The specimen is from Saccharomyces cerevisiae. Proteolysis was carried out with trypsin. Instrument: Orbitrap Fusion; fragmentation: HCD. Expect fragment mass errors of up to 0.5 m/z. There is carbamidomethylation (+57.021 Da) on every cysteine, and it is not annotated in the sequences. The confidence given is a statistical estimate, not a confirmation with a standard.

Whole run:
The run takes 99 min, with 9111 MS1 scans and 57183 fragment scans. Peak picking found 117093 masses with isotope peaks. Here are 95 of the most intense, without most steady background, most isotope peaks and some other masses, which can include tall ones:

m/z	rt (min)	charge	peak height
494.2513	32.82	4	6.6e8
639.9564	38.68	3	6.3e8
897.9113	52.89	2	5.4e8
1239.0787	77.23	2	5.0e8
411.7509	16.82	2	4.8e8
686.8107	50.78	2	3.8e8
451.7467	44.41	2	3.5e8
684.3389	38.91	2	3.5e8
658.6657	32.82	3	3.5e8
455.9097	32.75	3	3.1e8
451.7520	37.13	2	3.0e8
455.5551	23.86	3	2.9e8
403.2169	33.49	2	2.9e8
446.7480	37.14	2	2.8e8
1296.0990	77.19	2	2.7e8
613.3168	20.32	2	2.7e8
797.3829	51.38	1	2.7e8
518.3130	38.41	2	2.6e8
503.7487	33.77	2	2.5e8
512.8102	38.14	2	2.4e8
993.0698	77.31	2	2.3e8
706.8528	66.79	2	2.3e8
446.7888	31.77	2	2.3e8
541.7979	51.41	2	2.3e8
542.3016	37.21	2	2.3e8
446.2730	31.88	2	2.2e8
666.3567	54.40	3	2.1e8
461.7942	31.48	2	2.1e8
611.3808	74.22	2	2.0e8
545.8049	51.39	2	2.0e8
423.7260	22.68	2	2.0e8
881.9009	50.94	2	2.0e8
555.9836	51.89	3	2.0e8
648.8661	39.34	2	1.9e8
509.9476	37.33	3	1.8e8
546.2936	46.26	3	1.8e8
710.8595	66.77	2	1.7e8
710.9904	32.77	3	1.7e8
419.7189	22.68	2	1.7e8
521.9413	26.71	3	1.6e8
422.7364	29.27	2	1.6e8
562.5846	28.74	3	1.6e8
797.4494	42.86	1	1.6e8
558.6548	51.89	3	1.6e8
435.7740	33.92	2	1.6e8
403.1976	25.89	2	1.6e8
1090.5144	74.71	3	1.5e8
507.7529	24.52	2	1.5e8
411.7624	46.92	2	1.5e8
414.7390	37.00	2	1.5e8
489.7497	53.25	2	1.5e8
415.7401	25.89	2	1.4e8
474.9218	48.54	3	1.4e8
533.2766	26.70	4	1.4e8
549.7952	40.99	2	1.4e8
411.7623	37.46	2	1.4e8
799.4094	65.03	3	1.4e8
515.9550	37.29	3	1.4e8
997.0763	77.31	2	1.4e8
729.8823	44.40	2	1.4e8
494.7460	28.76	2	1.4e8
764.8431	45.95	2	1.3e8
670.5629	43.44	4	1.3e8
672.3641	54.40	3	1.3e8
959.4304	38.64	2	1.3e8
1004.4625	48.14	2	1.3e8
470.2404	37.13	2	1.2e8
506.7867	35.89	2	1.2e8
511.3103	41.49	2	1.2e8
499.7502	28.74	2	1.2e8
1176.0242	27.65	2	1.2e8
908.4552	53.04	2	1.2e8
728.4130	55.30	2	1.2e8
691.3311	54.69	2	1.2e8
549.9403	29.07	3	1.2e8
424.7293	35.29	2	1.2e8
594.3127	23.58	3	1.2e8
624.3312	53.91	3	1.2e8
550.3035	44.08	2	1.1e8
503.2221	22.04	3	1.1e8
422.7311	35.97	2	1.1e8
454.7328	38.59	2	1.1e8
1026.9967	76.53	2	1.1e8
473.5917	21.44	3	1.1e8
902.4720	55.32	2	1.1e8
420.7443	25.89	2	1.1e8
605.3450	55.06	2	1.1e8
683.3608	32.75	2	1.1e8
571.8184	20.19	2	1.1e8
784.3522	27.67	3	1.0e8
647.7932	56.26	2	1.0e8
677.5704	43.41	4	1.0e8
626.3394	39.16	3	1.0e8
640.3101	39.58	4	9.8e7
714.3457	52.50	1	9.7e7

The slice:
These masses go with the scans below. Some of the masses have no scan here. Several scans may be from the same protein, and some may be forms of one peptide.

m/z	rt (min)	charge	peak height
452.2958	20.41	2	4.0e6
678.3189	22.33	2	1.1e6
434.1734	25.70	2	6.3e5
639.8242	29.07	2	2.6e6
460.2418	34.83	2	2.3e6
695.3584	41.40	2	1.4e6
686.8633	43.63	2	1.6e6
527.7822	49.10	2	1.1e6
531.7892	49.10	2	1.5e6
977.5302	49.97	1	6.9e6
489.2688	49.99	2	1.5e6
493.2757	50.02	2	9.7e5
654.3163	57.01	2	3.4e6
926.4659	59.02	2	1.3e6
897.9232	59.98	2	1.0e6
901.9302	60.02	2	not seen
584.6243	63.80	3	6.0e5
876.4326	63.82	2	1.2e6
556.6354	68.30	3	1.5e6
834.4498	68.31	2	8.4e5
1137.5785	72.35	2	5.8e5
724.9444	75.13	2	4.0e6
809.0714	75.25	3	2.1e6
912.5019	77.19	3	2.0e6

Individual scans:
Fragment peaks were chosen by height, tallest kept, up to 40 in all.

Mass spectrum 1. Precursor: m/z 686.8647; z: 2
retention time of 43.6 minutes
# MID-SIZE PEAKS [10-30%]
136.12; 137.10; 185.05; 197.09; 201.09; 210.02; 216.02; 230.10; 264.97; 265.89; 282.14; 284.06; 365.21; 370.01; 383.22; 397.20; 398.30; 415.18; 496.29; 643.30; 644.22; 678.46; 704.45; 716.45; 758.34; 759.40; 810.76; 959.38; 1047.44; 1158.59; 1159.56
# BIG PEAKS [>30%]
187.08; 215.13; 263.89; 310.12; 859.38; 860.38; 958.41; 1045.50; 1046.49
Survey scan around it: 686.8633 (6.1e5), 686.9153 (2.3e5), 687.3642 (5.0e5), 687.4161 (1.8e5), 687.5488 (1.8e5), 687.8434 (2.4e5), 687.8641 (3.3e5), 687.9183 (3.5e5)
Ion assignments: {"y1": 185.05, "a2": 187.08, "b2-H2O": 197.09, "b2": 215.13, "b3-H2O": 310.12, "b4-H2O": 397.20, "b4": 415.18, "b5-H2O": 496.29, "y5": 643.30, "y5 isotope": 644.22, "y6": 758.34, "y6 isotope": 759.40, "y7": 859.38, "y7 isotope": 860.38, "y8": 958.41, "y8 isotope": 959.38, "y9": 1045.50, "y9 isotope": 1046.49, "y10": 1158.59}
Assignment: LTISVTDTEVER[Label:13C(6)15N(4)]
Confidence in the match: 99%

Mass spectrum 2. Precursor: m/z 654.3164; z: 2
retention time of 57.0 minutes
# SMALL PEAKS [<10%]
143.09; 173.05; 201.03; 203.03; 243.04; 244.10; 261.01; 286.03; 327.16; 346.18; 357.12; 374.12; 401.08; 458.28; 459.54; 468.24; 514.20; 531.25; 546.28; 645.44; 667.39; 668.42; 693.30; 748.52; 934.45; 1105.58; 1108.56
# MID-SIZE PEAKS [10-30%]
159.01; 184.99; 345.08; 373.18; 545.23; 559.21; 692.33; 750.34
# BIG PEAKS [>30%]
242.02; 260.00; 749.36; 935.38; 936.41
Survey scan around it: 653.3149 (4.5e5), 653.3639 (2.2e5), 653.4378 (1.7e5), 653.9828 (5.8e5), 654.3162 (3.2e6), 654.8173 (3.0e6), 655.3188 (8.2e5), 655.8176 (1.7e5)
Ion assignments: {"immonium W": 159.01, "b2-H2O or y1": 184.99, "b2": 203.03, "b3-H2O": 242.02, "b3": 260.00, "y2": 286.03, "a4": 345.08, "y3": 357.12, "b4": 373.18, "b4 isotope": 374.12, "y4": 458.28, "y8 2+": 468.24, "a5": 531.25, "y5": 545.23, "y5 isotope": 546.28, "b5": 559.21, "precursor-H2O 2+": 645.44, "y6": 692.33, "y6 isotope": 693.30, "y7": 749.36, "y7 isotope": 750.34, "y8": 935.38, "y8 isotope": 936.41}
Assignment: DSGLWGFSTATR[Label:13C(6)15N(4)]
Confidence in the match: 99%

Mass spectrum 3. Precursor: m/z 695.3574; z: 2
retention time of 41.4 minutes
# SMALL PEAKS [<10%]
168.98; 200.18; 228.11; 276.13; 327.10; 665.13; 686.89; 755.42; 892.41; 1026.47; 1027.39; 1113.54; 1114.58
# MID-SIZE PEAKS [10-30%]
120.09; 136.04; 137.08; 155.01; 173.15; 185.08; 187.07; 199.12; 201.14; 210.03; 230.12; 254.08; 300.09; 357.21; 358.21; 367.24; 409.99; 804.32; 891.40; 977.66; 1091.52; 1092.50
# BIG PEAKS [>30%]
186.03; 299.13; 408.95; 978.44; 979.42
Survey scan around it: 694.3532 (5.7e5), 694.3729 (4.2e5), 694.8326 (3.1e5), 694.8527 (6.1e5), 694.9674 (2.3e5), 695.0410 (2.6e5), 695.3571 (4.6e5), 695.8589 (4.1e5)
Ion assignments: {"immonium F": 120.09, "y1-H2O": 137.08, "y1": 155.01, "b2-NH3": 168.98, "b2": 186.03, "b3": 299.13, "y3": 327.10, "y7": 804.32, "y8": 891.40, "y8 isotope": 892.41, "y9": 978.44, "y9 isotope": 979.42, "y10": 1091.52, "y10 isotope": 1092.50}
Assignment: ANLLSSSNFEATK[Label:13C(6)15N(2)]
Confidence in the match: 99%

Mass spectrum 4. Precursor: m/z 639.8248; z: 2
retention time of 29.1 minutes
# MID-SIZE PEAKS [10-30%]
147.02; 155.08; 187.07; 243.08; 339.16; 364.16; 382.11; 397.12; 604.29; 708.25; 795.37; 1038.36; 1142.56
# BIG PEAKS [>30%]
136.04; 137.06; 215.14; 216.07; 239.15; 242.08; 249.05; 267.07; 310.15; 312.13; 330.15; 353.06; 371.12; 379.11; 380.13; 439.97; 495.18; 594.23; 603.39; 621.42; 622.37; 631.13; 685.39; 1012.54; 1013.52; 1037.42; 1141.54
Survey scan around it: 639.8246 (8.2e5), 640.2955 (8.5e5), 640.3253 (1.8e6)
Ion assignments: {"y1": 155.08, "a2": 239.15, "y2": 242.08, "b2-H2O": 249.05, "b2": 267.07, "b3-H2O": 364.16, "y3": 371.12, "b3": 382.11, "b4": 495.18, "b5": 594.23, "precursor-H2O 2+": 631.13, "y6": 685.39, "b6": 708.25, "b7": 795.37, "y9": 1012.54, "y9 isotope": 1013.52, "b9": 1037.42, "b9 isotope": 1038.36, "y10": 1141.54, "y10 isotope": 1142.56}
Assignment: HEDLVNSIESK[Label:13C(6)15N(2)]
Confidence in the match: 99%

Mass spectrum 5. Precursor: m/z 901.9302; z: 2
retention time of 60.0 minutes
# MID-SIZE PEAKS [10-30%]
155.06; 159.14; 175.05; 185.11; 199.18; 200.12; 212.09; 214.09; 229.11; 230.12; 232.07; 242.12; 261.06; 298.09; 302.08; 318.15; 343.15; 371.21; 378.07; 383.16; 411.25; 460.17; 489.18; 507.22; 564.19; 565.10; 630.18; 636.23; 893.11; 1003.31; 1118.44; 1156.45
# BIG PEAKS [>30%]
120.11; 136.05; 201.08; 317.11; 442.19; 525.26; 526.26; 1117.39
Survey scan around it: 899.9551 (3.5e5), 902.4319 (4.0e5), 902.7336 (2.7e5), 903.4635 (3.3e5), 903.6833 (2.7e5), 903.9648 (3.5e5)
Ion assignments: {"immonium F": 120.11, "y1": 155.06, "b2": 175.05, "b3-H2O": 214.09, "b3": 232.07, "y2": 242.12, "a4": 317.11, "y3": 371.21, "y4-NH3": 411.25, "b5-H2O": 442.19, "b5": 460.17, "y5-H2O": 507.22, "y5": 525.26, "y6-NH3": 636.23, "precursor-H2O 2+": 893.11, "y10": 1117.39, "y10 isotope": 1118.44}
Assignment: SSGIDLLDFDSQPGESK[Label:13C(6)15N(2)]
Confidence in the match: 99%

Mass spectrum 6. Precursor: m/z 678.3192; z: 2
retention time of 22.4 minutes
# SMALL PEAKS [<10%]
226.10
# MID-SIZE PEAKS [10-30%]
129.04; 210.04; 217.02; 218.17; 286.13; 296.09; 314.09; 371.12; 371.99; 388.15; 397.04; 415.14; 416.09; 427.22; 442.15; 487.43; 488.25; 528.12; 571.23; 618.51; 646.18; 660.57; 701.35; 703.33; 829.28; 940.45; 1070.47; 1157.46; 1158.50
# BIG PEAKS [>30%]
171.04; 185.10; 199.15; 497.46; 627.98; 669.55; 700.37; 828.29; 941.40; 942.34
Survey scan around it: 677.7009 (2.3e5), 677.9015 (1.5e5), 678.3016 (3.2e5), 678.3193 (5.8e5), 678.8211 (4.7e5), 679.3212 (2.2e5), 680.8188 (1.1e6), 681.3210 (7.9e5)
Ion assignments: {"a2": 171.04, "y1": 185.10, "b2": 199.15, "b3": 286.13, "y2-H2O": 296.09, "y2": 314.09, "b4-H2O": 397.04, "b4": 415.14, "y3": 442.15, "b5": 528.12, "y4": 571.23, "y10 2+": 627.98, "precursor-H2O 2+": 669.55, "y5": 700.37, "y5 isotope": 701.35, "y6": 828.29, "y6 isotope": 829.28, "y7": 941.40, "y7 isotope": 942.34, "y8": 1070.47, "y9": 1157.46, "y9 isotope": 1158.50}
Assignment: TPSELQEEQER[Label:13C(6)15N(4)]
Confidence in the match: 99%

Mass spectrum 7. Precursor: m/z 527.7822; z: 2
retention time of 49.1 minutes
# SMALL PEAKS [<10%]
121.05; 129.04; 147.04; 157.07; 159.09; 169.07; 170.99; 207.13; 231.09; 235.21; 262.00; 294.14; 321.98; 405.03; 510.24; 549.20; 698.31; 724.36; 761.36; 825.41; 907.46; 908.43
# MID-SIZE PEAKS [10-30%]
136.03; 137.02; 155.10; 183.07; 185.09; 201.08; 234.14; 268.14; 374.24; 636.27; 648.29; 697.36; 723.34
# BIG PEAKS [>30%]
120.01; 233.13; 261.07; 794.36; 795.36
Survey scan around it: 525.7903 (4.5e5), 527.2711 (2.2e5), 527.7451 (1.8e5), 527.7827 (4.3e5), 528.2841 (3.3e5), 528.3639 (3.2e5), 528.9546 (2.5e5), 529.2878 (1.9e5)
Ion assignments: {"y1-H2O": 129.04, "y1": 147.04, "a2": 233.13, "b2": 261.07, "y3": 374.24, "b5-NH3": 549.20, "y5": 636.27, "y6": 723.34, "y6 isotope": 724.36, "y7": 794.36, "y8": 907.46, "b8": 908.43}
Assignment: FLASFDNLK
Confidence in the match: 99%

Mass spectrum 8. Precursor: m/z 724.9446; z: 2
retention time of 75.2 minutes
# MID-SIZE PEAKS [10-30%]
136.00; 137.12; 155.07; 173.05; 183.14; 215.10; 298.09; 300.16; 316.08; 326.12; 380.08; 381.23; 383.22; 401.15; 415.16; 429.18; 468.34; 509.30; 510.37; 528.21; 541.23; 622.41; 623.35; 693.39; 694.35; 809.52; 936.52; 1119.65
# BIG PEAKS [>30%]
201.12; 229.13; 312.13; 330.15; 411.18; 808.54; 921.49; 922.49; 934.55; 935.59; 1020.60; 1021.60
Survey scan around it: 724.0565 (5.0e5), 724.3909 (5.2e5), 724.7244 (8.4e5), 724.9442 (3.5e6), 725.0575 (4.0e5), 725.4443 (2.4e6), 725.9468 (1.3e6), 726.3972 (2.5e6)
Ion assignments: {"y1-H2O": 137.12, "y1": 155.07, "a2": 201.12, "b2": 229.13, "b3-H2O": 312.13, "b3": 330.15, "y3": 381.23, "a4": 401.15, "b4-H2O": 411.18, "b4": 429.18, "y4": 509.30, "b5": 528.21, "y5": 622.41, "y6": 693.39, "y6 isotope": 694.35, "y7": 808.54, "y7 isotope": 809.52, "y8": 921.49, "y8 isotope": 922.49, "y9": 1020.60, "y9 isotope": 1021.60, "y10": 1119.65}
Assignment: IDTVVLDALQLLK[Label:13C(6)15N(2)]
Confidence in the match: 99%

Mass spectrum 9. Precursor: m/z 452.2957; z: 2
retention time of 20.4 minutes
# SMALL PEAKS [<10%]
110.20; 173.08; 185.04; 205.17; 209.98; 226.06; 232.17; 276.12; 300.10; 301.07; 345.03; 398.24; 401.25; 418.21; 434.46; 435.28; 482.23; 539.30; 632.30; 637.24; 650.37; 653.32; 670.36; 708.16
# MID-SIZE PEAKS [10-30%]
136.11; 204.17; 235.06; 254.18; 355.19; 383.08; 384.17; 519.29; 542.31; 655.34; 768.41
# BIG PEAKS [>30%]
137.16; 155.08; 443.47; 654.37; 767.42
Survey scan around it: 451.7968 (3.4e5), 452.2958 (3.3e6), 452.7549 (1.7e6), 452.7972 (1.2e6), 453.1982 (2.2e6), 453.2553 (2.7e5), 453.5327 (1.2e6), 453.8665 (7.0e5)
Ion assignments: {"y1-H2O": 137.16, "y1": 155.08, "b2-H2O": 232.17, "y2": 254.18, "y3": 355.19, "b4-H2O": 418.21, "precursor-H2O 2+": 443.47, "y5": 539.30, "b6-H2O": 632.30, "y6-NH3": 637.24, "b6": 650.37, "y6": 654.37, "y6 isotope": 655.34, "y7": 767.42, "y7 isotope": 768.41}
Assignment: K[Label:13C(6)15N(2)]IDAITVK[Label:13C(6)15N(2)]
Confidence in the match: 99%

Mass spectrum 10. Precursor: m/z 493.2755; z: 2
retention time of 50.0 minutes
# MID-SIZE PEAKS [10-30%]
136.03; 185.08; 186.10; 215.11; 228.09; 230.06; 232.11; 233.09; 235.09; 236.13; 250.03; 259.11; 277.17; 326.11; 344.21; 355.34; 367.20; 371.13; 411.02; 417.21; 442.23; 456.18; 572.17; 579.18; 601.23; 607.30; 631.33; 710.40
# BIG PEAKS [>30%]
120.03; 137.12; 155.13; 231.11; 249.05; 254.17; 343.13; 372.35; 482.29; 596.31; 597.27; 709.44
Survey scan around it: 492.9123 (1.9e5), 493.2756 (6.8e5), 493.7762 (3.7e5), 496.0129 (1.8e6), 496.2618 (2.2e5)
Ion assignments: {"immonium F": 120.03, "y1-H2O": 137.12, "y1": 155.13, "a2": 249.05, "y2": 254.17, "b2-H2O": 259.11, "b2": 277.17, "y6 2+": 355.34, "y3": 367.20, "y4": 482.29, "y5": 596.31, "y5 isotope": 597.27, "b5-H2O": 601.23, "y6": 709.44, "y6 isotope": 710.40}
Assignment: EFLNDLVK[Label:13C(6)15N(2)]
Confidence in the match: 99%

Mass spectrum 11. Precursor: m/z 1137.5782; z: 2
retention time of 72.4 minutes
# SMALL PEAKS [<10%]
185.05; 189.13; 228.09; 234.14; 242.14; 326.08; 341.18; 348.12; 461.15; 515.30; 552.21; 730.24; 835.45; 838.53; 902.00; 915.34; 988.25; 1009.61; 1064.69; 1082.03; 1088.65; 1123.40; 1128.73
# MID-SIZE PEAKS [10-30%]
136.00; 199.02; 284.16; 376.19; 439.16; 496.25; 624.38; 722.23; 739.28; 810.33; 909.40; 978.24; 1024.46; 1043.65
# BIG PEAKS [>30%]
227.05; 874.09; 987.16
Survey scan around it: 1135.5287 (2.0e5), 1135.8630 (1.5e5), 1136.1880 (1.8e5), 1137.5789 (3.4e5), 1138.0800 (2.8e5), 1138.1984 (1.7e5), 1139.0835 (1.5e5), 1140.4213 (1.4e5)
Ion assignments: {"immonium Y": 136.00, "b2": 189.13, "y2": 234.14, "b3-H2O": 284.16, "y3": 348.12, "y4": 461.15, "y5": 624.38, "b7-H2O or y6-NH3": 722.23, "y6": 739.28, "y7": 810.33, "b8-H2O": 835.45, "y16 2+": 874.09, "y8": 909.40, "y18 2+": 987.16, "y9": 1024.46, "y19 2+": 1043.65, "precursor-H2O 2+": 1128.73}
Assignment: STLPEPDLGLNLDVADYINSK
Confidence in the match: 99%

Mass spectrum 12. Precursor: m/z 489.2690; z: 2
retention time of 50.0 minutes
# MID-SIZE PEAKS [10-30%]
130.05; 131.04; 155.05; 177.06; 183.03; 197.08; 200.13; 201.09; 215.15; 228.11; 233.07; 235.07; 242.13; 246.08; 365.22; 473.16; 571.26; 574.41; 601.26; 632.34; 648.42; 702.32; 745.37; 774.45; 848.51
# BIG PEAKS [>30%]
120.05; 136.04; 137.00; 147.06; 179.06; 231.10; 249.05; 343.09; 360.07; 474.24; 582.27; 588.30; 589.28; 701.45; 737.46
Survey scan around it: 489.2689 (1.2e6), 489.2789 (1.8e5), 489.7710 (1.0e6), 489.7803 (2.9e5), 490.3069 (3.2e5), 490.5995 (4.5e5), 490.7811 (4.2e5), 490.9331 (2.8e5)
Against scan 10, the neutral mass is about 8.01 Da lighter. Moved by the same mass: that scan's y1 to 147.06, y2 to 246.08, y4 to 474.24, y5 to 588.30, y6 to 701.45.
Ion assignments: {"immonium F": 120.05, "y1-NH3": 130.05, "y1": 147.06, "y2-H2O": 228.11, "y2": 246.08, "a2": 249.05, "y4": 474.24, "y5-NH3": 571.26, "y5": 588.30, "y5 isotope": 589.28, "b5-H2O": 601.26, "y6": 701.45, "y6 isotope": 702.32, "y7": 848.51}
Assignment: EFLNDLVK
Confidence in the match: 99%

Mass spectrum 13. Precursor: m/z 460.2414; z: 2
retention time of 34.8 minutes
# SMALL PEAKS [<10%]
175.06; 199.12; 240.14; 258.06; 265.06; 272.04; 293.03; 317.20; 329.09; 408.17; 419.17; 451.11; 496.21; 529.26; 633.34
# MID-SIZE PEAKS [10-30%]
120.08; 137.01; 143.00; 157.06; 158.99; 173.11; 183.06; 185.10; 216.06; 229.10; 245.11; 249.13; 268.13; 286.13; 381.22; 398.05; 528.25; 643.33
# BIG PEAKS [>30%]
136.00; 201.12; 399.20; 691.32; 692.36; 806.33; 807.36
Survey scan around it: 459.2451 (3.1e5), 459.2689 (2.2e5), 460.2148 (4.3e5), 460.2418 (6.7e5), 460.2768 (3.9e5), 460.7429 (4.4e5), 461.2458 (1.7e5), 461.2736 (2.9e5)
Ion assignments: {"immonium Y": 136.00, "y1": 185.10, "a2": 201.12, "b2": 229.10, "y2-H2O": 268.13, "y2": 286.13, "y3-H2O": 381.22, "y3": 399.20, "precursor-H2O 2+": 451.11, "y4": 528.25, "y4 isotope": 529.26, "y5": 691.32, "y5 isotope": 692.36, "y6": 806.33, "y6 isotope": 807.36}
Assignment: IDYELTR[Label:13C(6)15N(4)]
Confidence in the match: 99%

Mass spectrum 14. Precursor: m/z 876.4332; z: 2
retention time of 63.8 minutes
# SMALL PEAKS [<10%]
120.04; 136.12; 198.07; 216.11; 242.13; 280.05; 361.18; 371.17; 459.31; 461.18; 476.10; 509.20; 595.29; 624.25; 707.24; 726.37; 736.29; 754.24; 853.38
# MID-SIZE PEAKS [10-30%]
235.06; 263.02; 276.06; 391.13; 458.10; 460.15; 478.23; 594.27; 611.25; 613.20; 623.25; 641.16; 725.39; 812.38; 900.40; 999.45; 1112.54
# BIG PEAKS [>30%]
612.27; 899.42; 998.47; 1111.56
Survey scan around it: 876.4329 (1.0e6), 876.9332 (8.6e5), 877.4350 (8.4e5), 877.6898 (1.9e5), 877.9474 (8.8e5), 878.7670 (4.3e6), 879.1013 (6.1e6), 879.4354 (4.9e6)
Ion assignments: {"immonium F": 120.04, "immonium Y": 136.12, "a2": 235.06, "b2": 263.02, "y3": 371.17, "b3": 391.13, "y4": 458.10, "b4-H2O": 460.15, "b4": 478.23, "y6-H2O": 594.27, "y6": 612.27, "b5-H2O": 623.25, "b5": 641.16, "y7-H2O": 707.24, "y7": 725.39, "b6-H2O": 736.29, "b6": 754.24, "y8": 812.38, "b7": 853.38, "y9": 899.42, "y9 isotope": 900.40, "y10": 998.47, "y10 isotope": 999.45, "y11": 1111.56, "y11 isotope": 1112.54}
Assignment: DFQSYIVSSLPGSTDK[Label:13C(6)15N(2)]
Confidence in the match: 99%

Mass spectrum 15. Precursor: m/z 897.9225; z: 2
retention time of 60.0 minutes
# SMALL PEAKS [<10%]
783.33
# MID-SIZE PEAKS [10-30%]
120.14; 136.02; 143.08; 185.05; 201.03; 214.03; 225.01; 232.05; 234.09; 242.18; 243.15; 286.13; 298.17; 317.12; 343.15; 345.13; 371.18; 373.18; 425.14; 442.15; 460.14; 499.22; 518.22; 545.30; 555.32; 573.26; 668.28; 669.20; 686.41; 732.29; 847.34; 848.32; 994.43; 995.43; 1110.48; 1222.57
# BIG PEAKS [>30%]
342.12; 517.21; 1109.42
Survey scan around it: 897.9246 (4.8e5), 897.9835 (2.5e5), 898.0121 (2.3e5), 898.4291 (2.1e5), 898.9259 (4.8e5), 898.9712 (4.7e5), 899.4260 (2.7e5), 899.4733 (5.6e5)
Relative to scan 5, the neutral mass is about 8.02 Da lighter. Recurring here: that scan's b3 and b5. Shifted by that mass: scan 5's y2 to 234.09, y5 to 517.21, y10 to 1109.42.
Ion assignments: {"immonium F": 120.14, "b3-H2O": 214.03, "b3": 232.05, "y2": 234.09, "a4": 317.12, "b4": 345.13, "b5-H2O": 442.15, "b5": 460.14, "y5-H2O": 499.22, "y5": 517.21, "y5 isotope": 518.22, "a6": 545.30, "b6-H2O or y10 2+": 555.32, "b6": 573.26, "b7-H2O": 668.28, "b7": 686.41, "y7": 732.29, "b8-H2O": 783.33, "y8": 847.34, "y9": 994.43, "y9 isotope": 995.43, "y10": 1109.42, "y10 isotope": 1110.48, "y11": 1222.57}
Assignment: SSGIDLLDFDSQPGESK
Confidence in the match: 99%

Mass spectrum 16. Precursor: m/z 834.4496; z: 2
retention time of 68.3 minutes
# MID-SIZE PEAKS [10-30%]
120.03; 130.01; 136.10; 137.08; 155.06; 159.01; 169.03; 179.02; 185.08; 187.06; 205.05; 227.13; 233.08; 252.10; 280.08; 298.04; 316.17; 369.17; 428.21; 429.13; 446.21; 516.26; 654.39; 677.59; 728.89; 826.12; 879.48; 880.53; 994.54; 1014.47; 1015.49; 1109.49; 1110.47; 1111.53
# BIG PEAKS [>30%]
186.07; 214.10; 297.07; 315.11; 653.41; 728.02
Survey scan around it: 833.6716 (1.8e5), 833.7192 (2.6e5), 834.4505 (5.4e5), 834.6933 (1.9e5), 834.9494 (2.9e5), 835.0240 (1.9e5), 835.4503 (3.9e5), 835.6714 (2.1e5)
Ion assignments: {"immonium F": 120.03, "y1": 155.06, "a2": 186.07, "b2": 214.10, "b3-H2O": 297.07, "b3": 315.11, "y3": 369.17, "b4-H2O": 428.21, "b4": 446.21, "y4": 516.26, "y5": 653.41, "y5 isotope": 654.39, "y11 2+": 677.59, "y12 2+": 728.02, "y7": 879.48, "y8": 994.54, "b9": 1015.49, "y9": 1109.49}
Assignment: NVTMIDDLIHFTLK[Label:13C(6)15N(2)]
Confidence in the match: 99%

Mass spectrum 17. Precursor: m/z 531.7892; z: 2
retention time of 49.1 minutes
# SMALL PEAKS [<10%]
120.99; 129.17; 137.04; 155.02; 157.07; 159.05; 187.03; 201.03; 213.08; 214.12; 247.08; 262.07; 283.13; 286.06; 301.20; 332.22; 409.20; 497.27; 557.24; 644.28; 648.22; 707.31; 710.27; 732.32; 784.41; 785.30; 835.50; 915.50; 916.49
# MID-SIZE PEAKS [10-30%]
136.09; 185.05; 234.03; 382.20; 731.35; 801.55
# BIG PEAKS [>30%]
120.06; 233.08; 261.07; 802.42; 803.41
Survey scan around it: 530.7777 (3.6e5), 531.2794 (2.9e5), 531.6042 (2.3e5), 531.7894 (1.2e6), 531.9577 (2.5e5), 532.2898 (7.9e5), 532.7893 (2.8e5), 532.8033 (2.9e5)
Against scan 7, this peptide measures about 8.01 Da heavier. Shared peaks include scan 7's b2. Moved by the same mass: scan 7's y1 to 155.02, y3 to 382.20, y5 to 644.28, y6 to 731.35, y7 to 802.42.
Ion assignments: {"y1": 155.02, "a2": 233.08, "b2": 261.07, "b3": 332.22, "y3": 382.20, "y4": 497.27, "y5": 644.28, "y6": 731.35, "y6 isotope": 732.32, "y7-H2O": 784.41, "y7": 802.42, "y7 isotope": 803.41, "y8": 915.50}
Assignment: FLASFDNLK[Label:13C(6)15N(2)]
Confidence in the match: 99%

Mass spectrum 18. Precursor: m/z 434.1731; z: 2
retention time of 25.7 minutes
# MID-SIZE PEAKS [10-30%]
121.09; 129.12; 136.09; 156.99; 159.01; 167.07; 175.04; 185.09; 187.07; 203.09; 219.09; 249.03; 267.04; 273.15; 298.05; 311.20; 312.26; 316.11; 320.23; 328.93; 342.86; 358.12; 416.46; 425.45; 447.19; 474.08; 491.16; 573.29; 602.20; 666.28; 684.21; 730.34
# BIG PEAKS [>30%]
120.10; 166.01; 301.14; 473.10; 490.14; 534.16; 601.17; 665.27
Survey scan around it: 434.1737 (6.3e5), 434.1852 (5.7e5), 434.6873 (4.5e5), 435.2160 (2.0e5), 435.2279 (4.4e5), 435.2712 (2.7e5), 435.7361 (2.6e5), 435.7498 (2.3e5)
Ion assignments: {"a2": 175.04, "y1 or b2-H2O": 185.09, "b2": 203.09, "y2-H2O": 298.05, "y2 or b3-H2O": 316.11, "precursor-H2O 2+": 425.45, "y3": 447.19, "y4": 534.16, "y5": 665.27, "y5 isotope": 666.28}
Assignment: SDMSMMR[Label:13C(6)15N(4)]
Confidence in the match: 99%

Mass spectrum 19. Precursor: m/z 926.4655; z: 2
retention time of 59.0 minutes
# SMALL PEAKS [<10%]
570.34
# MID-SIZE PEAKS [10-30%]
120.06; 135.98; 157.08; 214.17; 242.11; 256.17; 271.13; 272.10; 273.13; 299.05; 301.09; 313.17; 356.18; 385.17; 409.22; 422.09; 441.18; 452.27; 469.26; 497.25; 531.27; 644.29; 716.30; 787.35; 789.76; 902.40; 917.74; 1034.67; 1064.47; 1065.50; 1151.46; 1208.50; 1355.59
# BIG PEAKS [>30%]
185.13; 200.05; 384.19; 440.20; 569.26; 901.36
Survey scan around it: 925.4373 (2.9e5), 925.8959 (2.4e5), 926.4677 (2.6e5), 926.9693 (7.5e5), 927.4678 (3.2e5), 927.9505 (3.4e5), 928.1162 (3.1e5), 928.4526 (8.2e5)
Ion assignments: {"immonium F": 120.06, "immonium Y": 135.98, "a2": 157.08, "y1 or b2": 185.13, "b3": 256.17, "y2": 272.10, "a4": 356.18, "b4": 384.19, "b4 isotope": 385.17, "y4": 440.20, "y4 isotope": 441.18, "a5": 469.26, "b5": 497.25, "y5": 569.26, "y5 isotope": 570.34, "b6": 644.29, "y6": 716.30, "y7": 787.35, "y8": 901.36, "y8 isotope": 902.40, "precursor-H2O 2+": 917.74, "y9": 1064.47, "b10": 1065.50, "y10": 1151.46, "y11": 1208.50, "y12": 1355.59}
Assignment: LAAQIFGSYNAFEPASR[Label:13C(6)15N(4)]
Confidence in the match: 99%

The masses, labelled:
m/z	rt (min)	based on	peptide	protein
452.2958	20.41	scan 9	K[Label:13C(6)15N(2)]IDAITVK[Label:13C(6)15N(2)]	COR1
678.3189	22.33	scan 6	TPSELQEEQER[Label:13C(6)15N(4)]	GGA1
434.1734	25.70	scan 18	SDMSMMR[Label:13C(6)15N(4)]	COR1
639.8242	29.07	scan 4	HEDLVNSIESK[Label:13C(6)15N(2)]	COR1
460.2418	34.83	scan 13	IDYELTR[Label:13C(6)15N(4)]	GGA1
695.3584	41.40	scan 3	ANLLSSSNFEATK[Label:13C(6)15N(2)]	COR1
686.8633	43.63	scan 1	LTISVTDTEVER[Label:13C(6)15N(4)]	COR1
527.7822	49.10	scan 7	FLASFDNLK	SRV2
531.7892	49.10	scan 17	FLASFDNLK[Label:13C(6)15N(2)]	SRV2
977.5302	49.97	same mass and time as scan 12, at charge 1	EFLNDLVK	GGA1
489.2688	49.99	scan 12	EFLNDLVK	GGA1
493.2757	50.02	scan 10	EFLNDLVK[Label:13C(6)15N(2)]	GGA1
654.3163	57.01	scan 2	DSGLWGFSTATR[Label:13C(6)15N(4)]	COR1
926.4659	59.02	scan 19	LAAQIFGSYNAFEPASR[Label:13C(6)15N(4)]	COR1
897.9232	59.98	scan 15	SSGIDLLDFDSQPGESK	GGA1
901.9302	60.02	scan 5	SSGIDLLDFDSQPGESK[Label:13C(6)15N(2)]	GGA1
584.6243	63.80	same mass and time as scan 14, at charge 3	DFQSYIVSSLPGSTDK[Label:13C(6)15N(2)]	COR1
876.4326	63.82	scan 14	DFQSYIVSSLPGSTDK[Label:13C(6)15N(2)]	COR1
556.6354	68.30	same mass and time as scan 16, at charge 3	NVTMIDDLIHFTLK[Label:13C(6)15N(2)]	COR1
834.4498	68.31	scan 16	NVTMIDDLIHFTLK[Label:13C(6)15N(2)]	COR1
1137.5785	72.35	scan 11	STLPEPDLGLNLDVADYINSK	GGA1
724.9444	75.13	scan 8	IDTVVLDALQLLK[Label:13C(6)15N(2)]	SRV2
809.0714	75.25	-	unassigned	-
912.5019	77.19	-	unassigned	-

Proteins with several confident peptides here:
- Scans 1, 2, 3, 4, 9, 14, 16, 18 and 19: 9 peptides of Cytochrome b-c1 complex subunit 1, mitochondrial (COR1, P07256). These scans cover residues 100-115, 129-141, 216-226, 280-296, 324-349, 354-365, 409-416 and 450-456 of its 457 residues.
- Scans 5, 6, 10, 11, 12, 13 and 15: 5 peptides of ADP-ribosylation factor-binding protein GGA1 (GGA1, Q06336). These scans cover residues 32-52, 102-109, 183-193, 396-412 and 455-461 of its 557 residues.
- Scans 7, 8 and 17: 2 peptides of Adenylyl cyclase-associated protein (SRV2, P17555). These scans cover residues 99-111 and 221-229 of its 526 residues.